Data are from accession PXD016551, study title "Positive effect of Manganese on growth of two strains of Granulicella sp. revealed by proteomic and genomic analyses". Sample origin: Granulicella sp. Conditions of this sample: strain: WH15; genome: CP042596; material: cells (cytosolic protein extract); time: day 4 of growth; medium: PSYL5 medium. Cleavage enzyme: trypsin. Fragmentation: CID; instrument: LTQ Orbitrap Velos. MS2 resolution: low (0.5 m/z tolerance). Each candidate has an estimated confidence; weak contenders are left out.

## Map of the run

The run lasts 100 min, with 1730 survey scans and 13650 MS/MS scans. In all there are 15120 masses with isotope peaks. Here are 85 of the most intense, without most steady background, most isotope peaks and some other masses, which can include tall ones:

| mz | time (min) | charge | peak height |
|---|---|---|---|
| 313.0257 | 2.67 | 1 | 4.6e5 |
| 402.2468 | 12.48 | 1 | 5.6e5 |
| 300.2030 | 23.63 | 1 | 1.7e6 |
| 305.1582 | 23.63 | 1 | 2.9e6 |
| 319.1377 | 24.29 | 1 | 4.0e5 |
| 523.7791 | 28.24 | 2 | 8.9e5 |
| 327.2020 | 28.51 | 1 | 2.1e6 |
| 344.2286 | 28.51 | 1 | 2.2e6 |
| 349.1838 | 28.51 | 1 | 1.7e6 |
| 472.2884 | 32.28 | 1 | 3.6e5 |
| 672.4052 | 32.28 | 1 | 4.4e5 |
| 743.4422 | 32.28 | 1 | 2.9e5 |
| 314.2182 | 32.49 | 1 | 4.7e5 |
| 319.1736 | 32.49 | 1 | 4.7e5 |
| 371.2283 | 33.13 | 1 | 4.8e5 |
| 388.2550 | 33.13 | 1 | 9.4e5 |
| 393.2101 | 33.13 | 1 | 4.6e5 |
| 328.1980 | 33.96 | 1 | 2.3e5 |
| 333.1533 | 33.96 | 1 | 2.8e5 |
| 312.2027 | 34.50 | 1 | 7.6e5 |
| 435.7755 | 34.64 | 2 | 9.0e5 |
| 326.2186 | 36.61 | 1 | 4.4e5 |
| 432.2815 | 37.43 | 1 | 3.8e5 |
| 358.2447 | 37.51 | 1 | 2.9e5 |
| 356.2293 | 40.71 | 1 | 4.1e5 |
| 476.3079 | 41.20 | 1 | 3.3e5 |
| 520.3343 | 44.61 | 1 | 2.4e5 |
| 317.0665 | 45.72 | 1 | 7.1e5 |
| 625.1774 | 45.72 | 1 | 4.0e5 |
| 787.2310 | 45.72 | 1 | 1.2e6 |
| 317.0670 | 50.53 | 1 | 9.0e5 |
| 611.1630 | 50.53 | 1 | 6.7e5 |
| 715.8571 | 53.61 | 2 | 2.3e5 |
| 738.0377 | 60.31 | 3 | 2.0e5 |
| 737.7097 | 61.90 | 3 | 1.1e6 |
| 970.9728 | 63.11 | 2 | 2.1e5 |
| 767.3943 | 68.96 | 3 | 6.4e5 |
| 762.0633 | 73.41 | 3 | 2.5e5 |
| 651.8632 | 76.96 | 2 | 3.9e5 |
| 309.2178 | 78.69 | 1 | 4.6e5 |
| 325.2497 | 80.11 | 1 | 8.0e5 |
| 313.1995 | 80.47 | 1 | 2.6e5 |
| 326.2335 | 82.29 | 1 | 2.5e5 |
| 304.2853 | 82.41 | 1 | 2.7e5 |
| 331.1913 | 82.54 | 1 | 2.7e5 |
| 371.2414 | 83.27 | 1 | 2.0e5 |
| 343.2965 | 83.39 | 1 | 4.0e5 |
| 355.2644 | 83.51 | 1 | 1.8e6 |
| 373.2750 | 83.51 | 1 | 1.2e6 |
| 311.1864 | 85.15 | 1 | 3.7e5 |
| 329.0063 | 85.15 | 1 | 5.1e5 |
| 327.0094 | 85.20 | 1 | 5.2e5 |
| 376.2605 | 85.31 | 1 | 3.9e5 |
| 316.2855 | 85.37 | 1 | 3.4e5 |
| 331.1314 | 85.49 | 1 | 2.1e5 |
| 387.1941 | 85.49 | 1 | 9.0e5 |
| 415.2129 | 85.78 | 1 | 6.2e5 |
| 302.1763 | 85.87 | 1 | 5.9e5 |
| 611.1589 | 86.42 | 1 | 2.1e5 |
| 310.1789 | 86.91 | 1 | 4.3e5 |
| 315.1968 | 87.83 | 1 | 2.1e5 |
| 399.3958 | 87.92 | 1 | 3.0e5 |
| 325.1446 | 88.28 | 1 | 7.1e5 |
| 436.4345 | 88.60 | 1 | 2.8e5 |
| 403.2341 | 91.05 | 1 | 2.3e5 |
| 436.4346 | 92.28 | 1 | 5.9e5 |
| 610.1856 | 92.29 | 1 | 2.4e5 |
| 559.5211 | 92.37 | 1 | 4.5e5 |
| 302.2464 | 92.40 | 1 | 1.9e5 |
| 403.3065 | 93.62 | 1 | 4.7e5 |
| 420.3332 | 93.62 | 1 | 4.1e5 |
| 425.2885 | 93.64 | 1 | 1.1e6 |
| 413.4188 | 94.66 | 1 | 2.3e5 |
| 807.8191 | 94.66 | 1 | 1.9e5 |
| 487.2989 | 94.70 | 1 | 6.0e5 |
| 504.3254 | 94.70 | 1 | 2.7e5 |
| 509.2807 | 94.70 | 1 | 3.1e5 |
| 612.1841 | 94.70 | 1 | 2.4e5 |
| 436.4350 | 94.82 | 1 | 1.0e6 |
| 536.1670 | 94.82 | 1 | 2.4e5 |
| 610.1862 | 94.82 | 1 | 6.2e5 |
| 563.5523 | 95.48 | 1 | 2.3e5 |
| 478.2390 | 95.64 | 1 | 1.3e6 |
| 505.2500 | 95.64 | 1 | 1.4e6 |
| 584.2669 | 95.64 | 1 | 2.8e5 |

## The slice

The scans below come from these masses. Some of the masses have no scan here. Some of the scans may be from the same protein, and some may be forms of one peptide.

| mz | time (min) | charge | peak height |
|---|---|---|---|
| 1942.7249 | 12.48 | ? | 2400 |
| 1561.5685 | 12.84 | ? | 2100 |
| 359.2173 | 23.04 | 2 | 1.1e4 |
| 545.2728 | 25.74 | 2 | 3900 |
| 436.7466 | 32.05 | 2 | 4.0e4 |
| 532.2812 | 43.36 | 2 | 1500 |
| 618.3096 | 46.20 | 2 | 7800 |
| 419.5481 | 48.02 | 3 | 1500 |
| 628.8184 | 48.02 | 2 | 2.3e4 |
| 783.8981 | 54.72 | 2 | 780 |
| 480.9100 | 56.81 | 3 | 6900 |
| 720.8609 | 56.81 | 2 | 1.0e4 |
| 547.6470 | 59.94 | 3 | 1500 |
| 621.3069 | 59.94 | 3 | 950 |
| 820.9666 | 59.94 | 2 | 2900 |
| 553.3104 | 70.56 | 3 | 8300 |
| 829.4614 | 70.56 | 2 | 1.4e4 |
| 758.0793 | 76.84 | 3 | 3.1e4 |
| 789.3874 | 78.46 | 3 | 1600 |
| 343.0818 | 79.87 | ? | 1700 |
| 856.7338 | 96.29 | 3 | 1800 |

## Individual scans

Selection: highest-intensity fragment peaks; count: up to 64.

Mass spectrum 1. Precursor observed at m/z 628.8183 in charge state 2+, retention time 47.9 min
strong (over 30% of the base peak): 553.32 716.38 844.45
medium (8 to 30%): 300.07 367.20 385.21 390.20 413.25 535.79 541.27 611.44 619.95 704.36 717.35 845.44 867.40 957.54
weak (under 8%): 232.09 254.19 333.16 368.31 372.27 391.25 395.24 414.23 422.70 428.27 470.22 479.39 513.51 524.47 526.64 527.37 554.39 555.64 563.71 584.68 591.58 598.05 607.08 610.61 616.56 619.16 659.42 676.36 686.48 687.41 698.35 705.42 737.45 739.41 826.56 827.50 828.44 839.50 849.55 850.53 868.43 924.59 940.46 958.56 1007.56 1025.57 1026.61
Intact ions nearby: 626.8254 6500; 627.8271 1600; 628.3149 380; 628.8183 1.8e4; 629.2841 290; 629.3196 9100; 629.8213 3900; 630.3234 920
Fragment assignments: 333.16 y3 +TGR, 390.20 y4 +G, 553.32 y5 +Y, 716.38 y6 +Y, 844.45 y7 +Q, 422.70 y7(2+), 957.54 y8 +I, 479.39 y8(2+), 535.79 y9(2+) +L, 300.07 b3 +ADL, 413.25 b4 +I, 541.27 b5 +Q, 704.36 b6 +Y, 867.40 b7 +Y, 924.59 b8 +G, 1025.57 b9 +T, 372.27 y4-H2O, 698.35 y6-H2O, 940.46 y8-NH3, 395.24 b4-H2O, 850.53 b7-NH3, 1007.56 b9-H2O, 385.21 a4, 676.36 a6, 619.95 p-H2O(2+), 391.25 y4 13C, 414.23 b4 13C, 554.39 y5 13C, 705.42 b6 13C, 717.35 y6 13C, 845.44 y7 13C, 868.43 b7 13C, 958.56 y8 13C, 1026.61 b9 13C
Suggested sequence: ADLIQYYGTGR, probability 0.99
Protein: Small ribosomal subunit protein uS9 (rpsI, A0A7W8E2R7, Granulicella aggregans)

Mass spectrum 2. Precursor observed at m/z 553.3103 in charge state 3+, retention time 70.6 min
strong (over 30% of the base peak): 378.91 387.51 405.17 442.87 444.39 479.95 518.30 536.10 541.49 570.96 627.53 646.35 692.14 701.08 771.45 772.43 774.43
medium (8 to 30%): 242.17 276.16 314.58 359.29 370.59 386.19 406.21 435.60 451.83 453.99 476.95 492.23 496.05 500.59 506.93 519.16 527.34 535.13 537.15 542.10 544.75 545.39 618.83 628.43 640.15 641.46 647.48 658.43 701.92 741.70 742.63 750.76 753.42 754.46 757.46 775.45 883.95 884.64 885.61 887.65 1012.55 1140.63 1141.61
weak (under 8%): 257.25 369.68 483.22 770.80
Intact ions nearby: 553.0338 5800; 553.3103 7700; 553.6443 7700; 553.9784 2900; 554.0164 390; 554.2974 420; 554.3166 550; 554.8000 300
Fragment assignments: 276.16 y2 +TR, 405.17 y3 +E, 518.30 y4 +L, 646.35 y5 +Q, 774.43 y6 +Q, 887.65 y7 +L, 444.39 y7(2+), 701.08 y12(2+), 750.76 y13(2+) +V, 359.29 b4, 545.39 b6 +GE, 658.43 b7 +L, 771.45 b8 +L, 386.19 b8(2+), 884.64 b9 +L, 442.87 b9(2+), 1012.55 b10 +Q, 506.93 b10(2+), 1140.63 b11 +Q, 570.96 b11(2+), 627.53 b12(2+) +L, 692.14 b13(2+) +E, 527.34 b6-H2O, 753.42 b8-H2O, 406.21 y3 13C, 519.16 y4 13C, 647.48 y5 13C, 754.46 b8-H2O 13C, 772.43 b8 13C, 775.45 y6 13C, 885.61 b9 13C, 1141.61 b11 13C
Suggested sequence: TGVTGELLLQQLETR, probability 0.99
Protein: Small ribosomal subunit protein uS4 (rpsD, A0A4Q0SXN0, Granulicella sibirica)

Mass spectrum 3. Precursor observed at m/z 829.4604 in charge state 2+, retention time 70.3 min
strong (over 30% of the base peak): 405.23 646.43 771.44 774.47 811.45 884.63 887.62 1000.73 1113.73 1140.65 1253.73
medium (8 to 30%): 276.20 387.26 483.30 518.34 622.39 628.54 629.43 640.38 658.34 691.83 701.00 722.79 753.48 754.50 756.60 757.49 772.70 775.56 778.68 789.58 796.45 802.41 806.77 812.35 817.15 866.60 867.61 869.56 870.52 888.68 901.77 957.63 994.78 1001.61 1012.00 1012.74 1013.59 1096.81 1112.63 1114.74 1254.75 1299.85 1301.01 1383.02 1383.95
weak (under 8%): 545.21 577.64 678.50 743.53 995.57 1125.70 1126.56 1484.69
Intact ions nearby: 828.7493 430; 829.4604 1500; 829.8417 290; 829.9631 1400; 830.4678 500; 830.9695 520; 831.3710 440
Same neutral mass as scan 2, in a different charge state and at about the same time. Recurring here: scan 2's b11, y2, y3, y4, y5, y6, y7 and y12(2+).
Fragment assignments: 276.20 y2 +TR, 405.23 y3 +E, 518.34 y4 +L, 646.43 y5 +Q, 774.47 y6 +Q, 887.62 y7 +L, 1000.73 y8 +L, 1113.73 y9 +L, 1299.85 y11 +GE, 701.00 y12(2+) +T, 545.21 b6, 658.34 b7 +L, 771.44 b8 +L, 884.63 b9 +L, 1012.74 b10 +Q, 1140.65 b11 +Q, 1253.73 b12 +L, 387.26 y3-H2O, 629.43 y5-NH3, 869.56 y7-H2O, 640.38 b7-H2O, 753.48 b8-H2O, 866.60 b9-H2O, 743.53 a8, 754.50 b8-H2O 13C, 775.56 y6 13C, 867.61 b9-H2O 13C, 888.68 y7 13C, 1001.61 y8 13C, 1013.59 b10 13C, 1114.74 y9 13C, 1254.75 b12 13C, 1301.01 y11 13C
Suggested sequence: TGVTGELLLQQLETR, probability 0.99
Protein: Small ribosomal subunit protein uS4 (rpsD, A0A4Q0SXN0, Granulicella sibirica)

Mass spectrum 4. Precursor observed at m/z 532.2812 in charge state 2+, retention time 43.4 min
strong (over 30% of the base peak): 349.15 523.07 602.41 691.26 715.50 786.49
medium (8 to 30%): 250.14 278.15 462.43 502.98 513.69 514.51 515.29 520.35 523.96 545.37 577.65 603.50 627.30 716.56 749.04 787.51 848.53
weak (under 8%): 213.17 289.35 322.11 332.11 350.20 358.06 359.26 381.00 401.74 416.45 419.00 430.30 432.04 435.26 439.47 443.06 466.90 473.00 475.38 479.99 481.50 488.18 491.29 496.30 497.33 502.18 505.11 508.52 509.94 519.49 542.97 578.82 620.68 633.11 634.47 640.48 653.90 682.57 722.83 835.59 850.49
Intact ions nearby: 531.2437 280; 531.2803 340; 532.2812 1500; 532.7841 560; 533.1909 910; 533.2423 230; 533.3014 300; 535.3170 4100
Fragment assignments: 359.26 y3 +LAR, 430.30 y4 +A, 545.37 y5 +D, 602.41 y6 +G, 715.50 y7 +I, 786.49 y8 +A, 278.15 b2 +NY, 349.15 b3 +A, 462.43 b4 +I, 634.47 b6 +GD, 332.11 b3-NH3, 250.14 a2, 491.29 a5, 523.07 p-H2O(2+), 350.20 b3 13C, 603.50 y6 13C, 716.56 y7 13C, 787.51 y8 13C
Suggested sequence: NYAIGDALAR, probability 0.99
Protein: a variant or close relative of Leucine--tRNA ligase (leuS, A0A4Q0SZP8, Granulicella sibirica)

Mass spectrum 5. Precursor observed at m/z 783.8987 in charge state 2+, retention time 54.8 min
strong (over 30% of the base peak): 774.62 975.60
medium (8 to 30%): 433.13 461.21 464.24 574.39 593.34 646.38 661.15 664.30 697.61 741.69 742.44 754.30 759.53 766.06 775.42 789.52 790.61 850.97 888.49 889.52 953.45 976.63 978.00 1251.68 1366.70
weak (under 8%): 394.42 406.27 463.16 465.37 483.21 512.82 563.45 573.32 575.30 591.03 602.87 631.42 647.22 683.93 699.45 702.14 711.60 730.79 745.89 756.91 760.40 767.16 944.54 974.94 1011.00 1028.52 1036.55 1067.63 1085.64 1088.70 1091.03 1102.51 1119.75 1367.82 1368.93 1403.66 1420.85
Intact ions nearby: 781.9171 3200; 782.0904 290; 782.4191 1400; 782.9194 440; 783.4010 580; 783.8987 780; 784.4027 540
Fragment assignments: 464.24 y4, 593.34 y5 +E, 789.52 y7 +PV, 888.49 y8 +V, 975.60 y9 +S, 1088.70 y10 +L, 1251.68 y11 +Y, 1366.70 y12 +D, 683.93 y12(2+), 1102.51 b10, 461.21 b4-NH3, 573.32 b5-H2O, 574.39 b5-NH3, 1085.64 b10-NH3, 774.62 p-H2O(2+), 465.37 y4 13C, 889.52 y8 13C, 976.63 y9 13C, 1367.82 y12 13C
Suggested sequence: QADYLSVPVEGPYK selected as M+1, probability 0.99
Protein: Adenosylhomocysteinase (ahcY, A0A7W7ZAU2, Granulicella aggregans)

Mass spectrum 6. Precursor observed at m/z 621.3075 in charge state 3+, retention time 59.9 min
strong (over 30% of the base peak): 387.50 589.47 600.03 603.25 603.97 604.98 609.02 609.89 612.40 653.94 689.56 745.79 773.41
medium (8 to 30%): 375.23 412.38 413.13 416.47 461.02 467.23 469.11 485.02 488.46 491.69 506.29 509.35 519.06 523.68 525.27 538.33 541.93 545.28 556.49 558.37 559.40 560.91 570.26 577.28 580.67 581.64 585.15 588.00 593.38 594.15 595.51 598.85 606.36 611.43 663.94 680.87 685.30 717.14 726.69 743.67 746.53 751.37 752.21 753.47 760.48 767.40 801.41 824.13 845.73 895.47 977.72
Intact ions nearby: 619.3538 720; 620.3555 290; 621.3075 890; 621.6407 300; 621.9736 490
Fragment assignments: no assignments
Suggested sequence: none found

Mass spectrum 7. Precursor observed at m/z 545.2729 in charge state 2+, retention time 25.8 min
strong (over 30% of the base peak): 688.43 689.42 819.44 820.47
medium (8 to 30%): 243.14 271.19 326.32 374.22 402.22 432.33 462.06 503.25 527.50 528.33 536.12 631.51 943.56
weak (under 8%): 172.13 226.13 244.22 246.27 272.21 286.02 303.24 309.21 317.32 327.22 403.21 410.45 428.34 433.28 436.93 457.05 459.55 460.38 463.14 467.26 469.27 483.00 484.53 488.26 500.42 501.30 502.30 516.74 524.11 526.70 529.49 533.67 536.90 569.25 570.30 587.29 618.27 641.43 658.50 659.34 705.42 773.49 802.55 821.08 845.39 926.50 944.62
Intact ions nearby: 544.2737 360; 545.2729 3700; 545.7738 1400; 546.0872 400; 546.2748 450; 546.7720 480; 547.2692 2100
Fragment assignments: 246.27 y2 +VK, 317.32 y3 +A, 432.33 y4 +D, 503.25 y5 +A, 631.51 y6 +Q, 688.43 y7 +G, 819.44 y8 +M, 172.13 b3 +GGG, 271.19 b4 +V, 402.22 b5 +M, 587.29 b7 +GQ, 658.50 b8 +A, 773.49 b9 +D, 943.56 b11 +AV, 569.25 b7-H2O, 641.43 b8-NH3, 926.50 b11-NH3, 243.14 a4, 374.22 a5, 536.12 p-H2O(2+), 403.21 b5 13C, 433.28 y4 13C, 689.42 y7 13C, 820.47 y8 13C, 944.62 b11 13C
Suggested sequence: GGGVMGQADAVK, probability 0.99
Protein: Small ribosomal subunit protein uS9 (rpsI, A0A7W8E2R7, Granulicella aggregans)

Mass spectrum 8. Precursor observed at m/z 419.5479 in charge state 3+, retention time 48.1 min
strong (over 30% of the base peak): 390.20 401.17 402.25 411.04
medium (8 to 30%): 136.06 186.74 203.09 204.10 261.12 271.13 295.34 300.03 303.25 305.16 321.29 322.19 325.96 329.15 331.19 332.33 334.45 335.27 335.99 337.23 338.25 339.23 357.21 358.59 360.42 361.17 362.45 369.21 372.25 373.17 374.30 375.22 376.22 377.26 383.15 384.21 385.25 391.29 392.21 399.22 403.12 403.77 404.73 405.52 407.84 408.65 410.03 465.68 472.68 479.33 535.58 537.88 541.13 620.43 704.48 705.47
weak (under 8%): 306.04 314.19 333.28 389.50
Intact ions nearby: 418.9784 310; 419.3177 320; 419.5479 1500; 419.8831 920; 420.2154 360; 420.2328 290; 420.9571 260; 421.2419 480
Same neutral mass as scan 1, at another charge and at about the same time. Shared peaks include that scan's b3, b6, y4 and y8(2+).
Fragment assignments: 390.20 y4, 358.59 y6(2+) +YY, 479.33 y8(2+) +IQ, 300.03 b3 +ADL, 271.13 b5(2+) +IQ, 704.48 b6 +Y, 136.06 Y immonium, 705.47 b6 13C
Suggested sequence: ADLIQYYGTGR, probability 0.90
Protein: Small ribosomal subunit protein uS9 (rpsI, A0A7W8E2R7, Granulicella aggregans)

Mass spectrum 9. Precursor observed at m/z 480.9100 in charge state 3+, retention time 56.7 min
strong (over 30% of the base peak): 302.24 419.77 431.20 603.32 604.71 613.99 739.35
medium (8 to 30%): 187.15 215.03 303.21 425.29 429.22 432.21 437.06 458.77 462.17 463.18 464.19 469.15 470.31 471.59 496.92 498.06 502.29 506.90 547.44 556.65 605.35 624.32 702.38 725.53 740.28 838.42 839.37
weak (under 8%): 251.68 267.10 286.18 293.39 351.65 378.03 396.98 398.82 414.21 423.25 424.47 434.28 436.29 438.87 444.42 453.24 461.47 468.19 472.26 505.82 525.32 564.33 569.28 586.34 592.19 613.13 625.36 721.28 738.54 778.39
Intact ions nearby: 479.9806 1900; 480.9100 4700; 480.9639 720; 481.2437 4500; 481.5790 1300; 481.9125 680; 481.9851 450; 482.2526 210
Fragment assignments: 303.21 y2 +QR, 431.20 y3 +Q, 502.29 y4 +A, 251.68 y4(2+), 603.32 y5 +T, 702.38 y6 +V, 351.65 y6(2+), 425.29 y7(2+) +F, 506.90 y8(2+) +Y, 556.65 y9(2+) +V, 613.99 y10(2+) +D, 215.03 b2 +DV, 429.22 b4 +DV, 592.19 b5 +Y, 739.35 b6 +F, 838.42 b7 +V, 419.77 b7(2+), 470.31 b8(2+) +T, 505.82 b9(2+) +A, 286.18 y2-NH3, 414.21 y3-NH3, 586.34 y5-NH3, 547.44 y9-H2O(2+), 721.28 b6-H2O, 496.92 b9-H2O(2+), 187.15 a2, 302.24 a3 or y5(2+), 432.21 y3 13C, 740.28 b6 13C, 839.37 b7 13C
Suggested sequence: DVDVYFVTAQQR, probability 0.99
Protein: a variant or close relative of Small ribosomal subunit protein uS9 (rpsI, A0A7W8E2R7, Granulicella aggregans)

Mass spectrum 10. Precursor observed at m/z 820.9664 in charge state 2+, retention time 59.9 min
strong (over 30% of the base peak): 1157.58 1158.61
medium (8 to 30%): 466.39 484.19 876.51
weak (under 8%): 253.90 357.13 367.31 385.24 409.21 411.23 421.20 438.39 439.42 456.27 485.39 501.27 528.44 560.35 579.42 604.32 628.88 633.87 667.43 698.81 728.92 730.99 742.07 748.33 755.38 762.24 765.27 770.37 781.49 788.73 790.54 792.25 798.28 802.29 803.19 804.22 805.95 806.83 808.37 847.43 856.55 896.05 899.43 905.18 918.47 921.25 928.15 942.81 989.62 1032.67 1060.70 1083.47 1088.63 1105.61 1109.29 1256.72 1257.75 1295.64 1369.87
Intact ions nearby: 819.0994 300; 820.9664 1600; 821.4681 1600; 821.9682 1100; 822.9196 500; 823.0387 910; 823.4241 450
Fragment assignments: 876.51 y8, 1060.70 y10 +AI, 1157.58 y11 +P, 579.42 y11(2+), 1256.72 y12 +V, 628.88 y12(2+), 385.24 b4, 484.19 b5 +V, 466.39 b5-H2O, 456.27 a5, 485.39 b5 13C, 1158.61 y11 13C, 1257.75 y12 13C
Suggested sequence: GTLLVPAINVNDSVTK, probability 0.99
Protein: Adenosylhomocysteinase (ahcY, A0A7W7ZAU2, Granulicella aggregans)

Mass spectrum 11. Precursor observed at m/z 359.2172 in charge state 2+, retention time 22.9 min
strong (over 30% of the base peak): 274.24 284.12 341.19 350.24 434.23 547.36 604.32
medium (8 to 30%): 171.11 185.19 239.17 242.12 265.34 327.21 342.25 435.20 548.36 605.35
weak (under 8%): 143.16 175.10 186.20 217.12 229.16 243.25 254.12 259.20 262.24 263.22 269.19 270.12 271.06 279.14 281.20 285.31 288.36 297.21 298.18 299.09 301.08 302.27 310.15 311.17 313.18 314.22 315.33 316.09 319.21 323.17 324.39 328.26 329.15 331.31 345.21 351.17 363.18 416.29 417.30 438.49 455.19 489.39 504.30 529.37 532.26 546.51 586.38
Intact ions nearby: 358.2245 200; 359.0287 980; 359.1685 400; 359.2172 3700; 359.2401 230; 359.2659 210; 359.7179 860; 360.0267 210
Fragment assignments: 175.10 y1 +R, 262.24 y2 +S, 363.18 y3 +T, 434.23 y4 +A, 547.36 y5 +I, 274.24 y5(2+), 604.32 y6 +G, 171.11 b2 +LG, 284.12 b3 +I, 345.21 y3-H2O, 265.34 y5-H2O(2+), 143.16 a2, 327.21 a4, 350.24 p-H2O(2+), 435.20 y4 13C, 548.36 y5 13C, 605.35 y6 13C
Suggested sequence: LGIATSR, probability 0.95
Protein: Small ribosomal subunit protein uS4 (rpsD, A0A4Q0SXN0, Granulicella sibirica)

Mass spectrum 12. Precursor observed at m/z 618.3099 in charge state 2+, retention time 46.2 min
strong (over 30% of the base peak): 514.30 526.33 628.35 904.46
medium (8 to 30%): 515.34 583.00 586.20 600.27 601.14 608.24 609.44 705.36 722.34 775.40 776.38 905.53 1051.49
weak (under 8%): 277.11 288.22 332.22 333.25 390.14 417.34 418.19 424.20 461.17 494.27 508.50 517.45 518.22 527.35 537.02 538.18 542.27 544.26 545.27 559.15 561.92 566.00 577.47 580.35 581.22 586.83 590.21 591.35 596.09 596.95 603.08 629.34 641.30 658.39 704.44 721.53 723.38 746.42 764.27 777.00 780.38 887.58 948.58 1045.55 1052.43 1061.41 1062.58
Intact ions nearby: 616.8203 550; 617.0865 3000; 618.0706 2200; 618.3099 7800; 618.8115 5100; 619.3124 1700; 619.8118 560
Fragment assignments: 288.22 y2 +LR, 417.34 y3 +E, 514.30 y4 +P, 628.35 y5 +N, 775.40 y6 +F, 904.46 y7 +E, 1051.49 y8 +M(+15.99), 526.33 y8(2+), 583.00 y9(2+) +L, 332.22 b3 +ALM(+15.99), 461.17 b4 +E, 608.24 b5 +F, 722.34 b6 +N, 1061.41 b9 +PEL, 590.21 b5-H2O, 705.36 b6-NH3, 580.35 a5, 515.34 y4 13C, 629.34 y5 13C, 723.38 b6 13C, 776.38 y6 13C, 905.53 y7 13C, 1052.43 y8 13C, 1062.58 b9 13C
Suggested sequence: ALM(+15.99)EFNPELR, probability 0.99
Protein: Small ribosomal subunit protein uS9 (rpsI, A0A7W8E2R7, Granulicella aggregans)

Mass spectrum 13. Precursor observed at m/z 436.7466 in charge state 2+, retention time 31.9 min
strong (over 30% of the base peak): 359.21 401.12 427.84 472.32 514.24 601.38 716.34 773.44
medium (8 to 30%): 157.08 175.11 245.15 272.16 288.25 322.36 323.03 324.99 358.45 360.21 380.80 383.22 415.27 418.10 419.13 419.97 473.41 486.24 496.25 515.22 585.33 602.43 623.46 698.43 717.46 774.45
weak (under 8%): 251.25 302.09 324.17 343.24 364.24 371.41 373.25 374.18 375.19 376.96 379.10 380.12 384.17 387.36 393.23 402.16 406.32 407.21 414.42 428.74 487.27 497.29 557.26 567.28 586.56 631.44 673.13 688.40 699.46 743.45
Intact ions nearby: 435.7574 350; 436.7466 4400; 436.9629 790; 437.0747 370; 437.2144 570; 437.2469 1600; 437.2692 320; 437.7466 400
Fragment assignments: 175.11 y1 +R, 288.25 y2 +I, 359.21 y3 +A, 472.32 y4 +I, 601.38 y5 +E, 716.34 y6 +D, 773.44 y7 +G, 157.08 b2 +VG, 272.16 b3 +D, 401.12 b4 +E, 514.24 b5 +I, 585.33 b6 +A, 698.43 b7 +I, 383.22 b4-H2O, 496.25 b5-H2O, 567.28 b6-H2O, 486.24 a5, 557.26 a6, 427.84 p-H2O(2+), 360.21 y3 13C, 384.17 b4-H2O 13C, 402.16 b4 13C, 473.41 y4 13C, 497.29 b5-H2O 13C, 515.22 b5 13C, 602.43 y5 13C, 717.46 y6 13C, 774.45 y7 13C
Suggested sequence: VGDEIAIR, probability 0.99
Protein: Small ribosomal subunit protein uS4 (rpsD, A0A4Q0SXN0, Granulicella sibirica)

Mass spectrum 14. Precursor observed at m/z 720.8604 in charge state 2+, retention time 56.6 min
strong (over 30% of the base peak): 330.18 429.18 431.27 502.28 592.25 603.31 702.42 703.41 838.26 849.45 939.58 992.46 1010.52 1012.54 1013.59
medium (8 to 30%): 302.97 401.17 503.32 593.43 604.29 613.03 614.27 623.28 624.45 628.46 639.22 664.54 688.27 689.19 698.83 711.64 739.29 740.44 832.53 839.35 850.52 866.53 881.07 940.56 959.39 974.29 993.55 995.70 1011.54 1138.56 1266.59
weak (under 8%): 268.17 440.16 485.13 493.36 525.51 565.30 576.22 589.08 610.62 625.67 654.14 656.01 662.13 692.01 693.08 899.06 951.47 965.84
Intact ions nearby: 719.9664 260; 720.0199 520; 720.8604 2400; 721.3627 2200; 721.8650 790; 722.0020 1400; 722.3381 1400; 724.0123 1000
Same neutral mass as scan 9, in a different charge state and at about the same time. Recurring here: that scan's b4, b5, b6, b7, y3, y4, y5 and y6.
Fragment assignments: 431.27 y3 +QQR, 502.28 y4 +A, 603.31 y5 +T, 702.42 y6 +V, 849.45 y7 +F, 1012.54 y8 +Y, 330.18 b3 +DVD, 429.18 b4 +V, 592.25 b5 +Y, 739.29 b6 +F, 838.26 b7 +V, 939.58 b8 +T, 1010.52 b9 +A, 1138.56 b10 +Q, 1266.59 b11 +Q, 832.53 y7-NH3, 992.46 b9-H2O, 401.17 a4, 503.32 y4 13C, 593.43 b5 13C, 604.29 y5 13C, 703.41 y6 13C, 740.44 b6 13C, 839.35 b7 13C, 850.52 y7 13C, 940.56 b8 13C, 993.55 b9-H2O 13C, 1011.54 b9 13C, 1013.59 y8 13C
Suggested sequence: DVDVYFVTAQQR, probability 0.99
Protein: a variant or close relative of Small ribosomal subunit protein uS9 (rpsI, A0A7W8E2R7, Granulicella aggregans)

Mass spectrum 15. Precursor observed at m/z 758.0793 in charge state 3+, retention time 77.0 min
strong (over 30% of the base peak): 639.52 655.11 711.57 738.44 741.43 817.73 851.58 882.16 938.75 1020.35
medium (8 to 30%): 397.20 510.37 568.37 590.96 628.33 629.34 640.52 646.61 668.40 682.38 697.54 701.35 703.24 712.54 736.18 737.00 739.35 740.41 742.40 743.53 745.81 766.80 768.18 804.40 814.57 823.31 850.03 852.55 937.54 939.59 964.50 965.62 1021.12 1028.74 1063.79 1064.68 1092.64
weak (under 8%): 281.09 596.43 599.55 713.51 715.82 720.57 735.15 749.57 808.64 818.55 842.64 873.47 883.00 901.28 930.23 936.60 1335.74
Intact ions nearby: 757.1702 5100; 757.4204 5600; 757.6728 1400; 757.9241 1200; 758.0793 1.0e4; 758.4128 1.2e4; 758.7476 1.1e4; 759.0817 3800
Fragment assignments: 397.20 y3 +YSK, 510.37 y4 +L, 639.52 y5 +E, 738.44 y6 +V, 851.58 y7 +I, 964.50 y8 +L, 1092.64 y9 +Q, 1335.74 y11 +NE, 668.40 y11(2+), 766.80 y13(2+) +PV, 823.31 y14(2+) +L, 628.33 b5, 741.43 b6 +L, 937.54 b8 +PV, 590.96 b10(2+) +NE, 655.11 b11(2+) +Q, 711.57 b12(2+) +L, 768.18 b13(2+) +I, 817.73 b14(2+) +V, 882.16 b15(2+) +E, 938.75 b16(2+) +L, 1020.35 b17(2+) +Y, 1063.79 b18(2+) +S, 720.57 y6-H2O, 808.64 b14-H2O(2+), 629.34 b5 13C, 640.52 y5 13C, 739.35 y6 13C, 742.40 b6 13C, 852.55 y7 13C, 965.62 y8 13C
Suggested sequence: RED(+14.02)VNLPVNEQLIVELYSK, probability 0.35; RE(+14.02)DVNLPVNEQLIVELYSK, probability 0.35; R(+14.02)EDVNLPVNEQLIVELYSK, probability 0.15
The doubt is over which residue is modified.
Protein: Small ribosomal subunit protein uS4 (rpsD, A0A4Q0SXN0, Granulicella sibirica)

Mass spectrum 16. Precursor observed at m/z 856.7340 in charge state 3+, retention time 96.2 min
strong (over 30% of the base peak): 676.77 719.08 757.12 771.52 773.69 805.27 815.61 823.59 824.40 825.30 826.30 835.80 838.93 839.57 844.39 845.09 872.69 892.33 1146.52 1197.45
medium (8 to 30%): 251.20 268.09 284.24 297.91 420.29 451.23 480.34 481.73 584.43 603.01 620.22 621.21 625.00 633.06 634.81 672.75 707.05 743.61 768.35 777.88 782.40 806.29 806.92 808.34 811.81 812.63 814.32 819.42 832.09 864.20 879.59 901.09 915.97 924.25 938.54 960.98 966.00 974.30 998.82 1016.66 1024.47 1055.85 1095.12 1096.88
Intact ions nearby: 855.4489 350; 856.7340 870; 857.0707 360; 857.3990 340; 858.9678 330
Fragment assignments: 620.22 y5, 824.40 y7 +GF, 1024.47 y9 +TV, 839.57 y15(2+), 872.69 b15(2+), 901.09 b16(2+) +G, 1146.52 b20(2+), 1197.45 b21(2+) +T, 625.00 b11-H2O(2+)
Suggested sequence: FREQVTETAGFYNTVGFNDDTR selected as M+1, probability 0.75
Protein: Uronate isomerase (uxaC, A0A4Q0SYA6, Granulicella sibirica), if the peptide is right

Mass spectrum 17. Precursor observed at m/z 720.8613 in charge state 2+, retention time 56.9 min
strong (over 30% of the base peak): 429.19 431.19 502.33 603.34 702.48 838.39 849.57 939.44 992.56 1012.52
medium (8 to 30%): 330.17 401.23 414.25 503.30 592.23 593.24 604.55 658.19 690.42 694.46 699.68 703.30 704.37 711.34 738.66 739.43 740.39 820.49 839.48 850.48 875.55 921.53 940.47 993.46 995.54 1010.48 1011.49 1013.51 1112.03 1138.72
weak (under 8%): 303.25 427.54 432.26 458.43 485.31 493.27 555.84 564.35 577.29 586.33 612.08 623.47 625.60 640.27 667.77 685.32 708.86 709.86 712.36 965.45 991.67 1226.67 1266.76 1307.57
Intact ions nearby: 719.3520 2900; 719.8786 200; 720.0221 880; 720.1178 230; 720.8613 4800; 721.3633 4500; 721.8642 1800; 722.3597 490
The same neutral mass as scan 9, at another charge and at about the same time. Recurring here: that scan's b5, b6, b7, y2, y3, y4, y5 and y6.
Fragment assignments: 303.25 y2 +QR, 431.19 y3 +Q, 502.33 y4 +A, 603.34 y5 +T, 702.48 y6 +V, 849.57 y7 +F, 1012.52 y8 +Y, 1226.67 y10 +DV, 330.17 b3 +DVD, 429.19 b4 +V, 592.23 b5 +Y, 739.43 b6 +F, 838.39 b7 +V, 939.44 b8 +T, 1010.48 b9 +A, 1266.76 b11 +QQ, 414.25 y3-NH3, 485.31 y4-NH3, 586.33 y5-NH3, 685.32 y6-NH3, 995.54 y8-NH3, 820.49 b7-H2O, 921.53 b8-H2O, 992.56 b9-H2O, 401.23 a4, 564.35 a5, 432.26 y3 13C, 503.30 y4 13C, 593.24 b5 13C, 703.30 y6 13C, 740.39 b6 13C, 839.48 b7 13C, 850.48 y7 13C, 940.47 b8 13C, 993.46 b9-H2O 13C, 1013.51 y8 13C
Suggested sequence: DVDVYFVTAQQR, probability 0.99
Protein: a variant or close relative of Small ribosomal subunit protein uS9 (rpsI, A0A7W8E2R7, Granulicella aggregans)

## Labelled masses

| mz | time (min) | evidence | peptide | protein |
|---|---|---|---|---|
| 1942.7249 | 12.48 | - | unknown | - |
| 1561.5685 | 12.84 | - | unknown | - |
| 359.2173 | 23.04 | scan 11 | LGIATSR | rpsD |
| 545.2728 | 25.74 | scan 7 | GGGVMGQADAVK | rpsI |
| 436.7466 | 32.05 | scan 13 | VGDEIAIR | rpsD |
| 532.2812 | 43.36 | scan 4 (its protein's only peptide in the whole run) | NYAIGDALAR | a variant or close relative of leuS (rests on one peptide) |
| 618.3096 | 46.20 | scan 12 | ALM(+15.99)EFNPELR | rpsI |
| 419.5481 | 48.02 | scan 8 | ADLIQYYGTGR | rpsI |
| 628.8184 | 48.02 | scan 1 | ADLIQYYGTGR | rpsI |
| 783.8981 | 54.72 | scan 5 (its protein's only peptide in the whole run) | QADYLSVPVEGPYK selected as M+1 | ahcY (rests on one peptide) |
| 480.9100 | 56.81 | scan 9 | DVDVYFVTAQQR | a variant or close relative of rpsI |
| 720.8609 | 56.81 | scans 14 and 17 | DVDVYFVTAQQR | a variant or close relative of rpsI |
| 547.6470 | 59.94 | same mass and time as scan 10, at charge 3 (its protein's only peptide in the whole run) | GTLLVPAINVNDSVTK | ahcY (rests on one peptide) |
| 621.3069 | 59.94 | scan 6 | unknown | - |
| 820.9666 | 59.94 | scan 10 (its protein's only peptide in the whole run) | GTLLVPAINVNDSVTK | ahcY (rests on one peptide) |
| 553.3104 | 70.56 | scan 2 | TGVTGELLLQQLETR | rpsD |
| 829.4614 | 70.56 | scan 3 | TGVTGELLLQQLETR | rpsD |
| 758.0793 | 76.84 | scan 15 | RED(+14.02)VNLPVNEQLIVELYSK (site uncertain) | rpsD |
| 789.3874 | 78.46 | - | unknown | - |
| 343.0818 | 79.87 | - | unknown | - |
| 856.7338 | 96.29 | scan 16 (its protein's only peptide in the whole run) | FREQVTETAGFYNTVGFNDDTR selected as M+1 (uncertain) | uxaC, if the peptide is right (rests on one peptide) |

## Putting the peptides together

- Scans 1, 7, 8, 9, 12, 14 and 17: 4 peptides of Small ribosomal subunit protein uS9 (rpsI, A0A7W8E2R7, Granulicella aggregans) or of its close relatives.
- Scans 2, 3, 11, 13 and 15: 4 peptides of Small ribosomal subunit protein uS4 (rpsD, A0A4Q0SXN0, Granulicella sibirica). These scans cover residues 87-101, 109-115, 143-150 and 192-210 of its 210 residues.
- Scans 5 and 10: 2 peptides of Adenosylhomocysteinase (ahcY, A0A7W7ZAU2, Granulicella aggregans). These scans cover residues 224-239 and 467-480 of its 486 residues.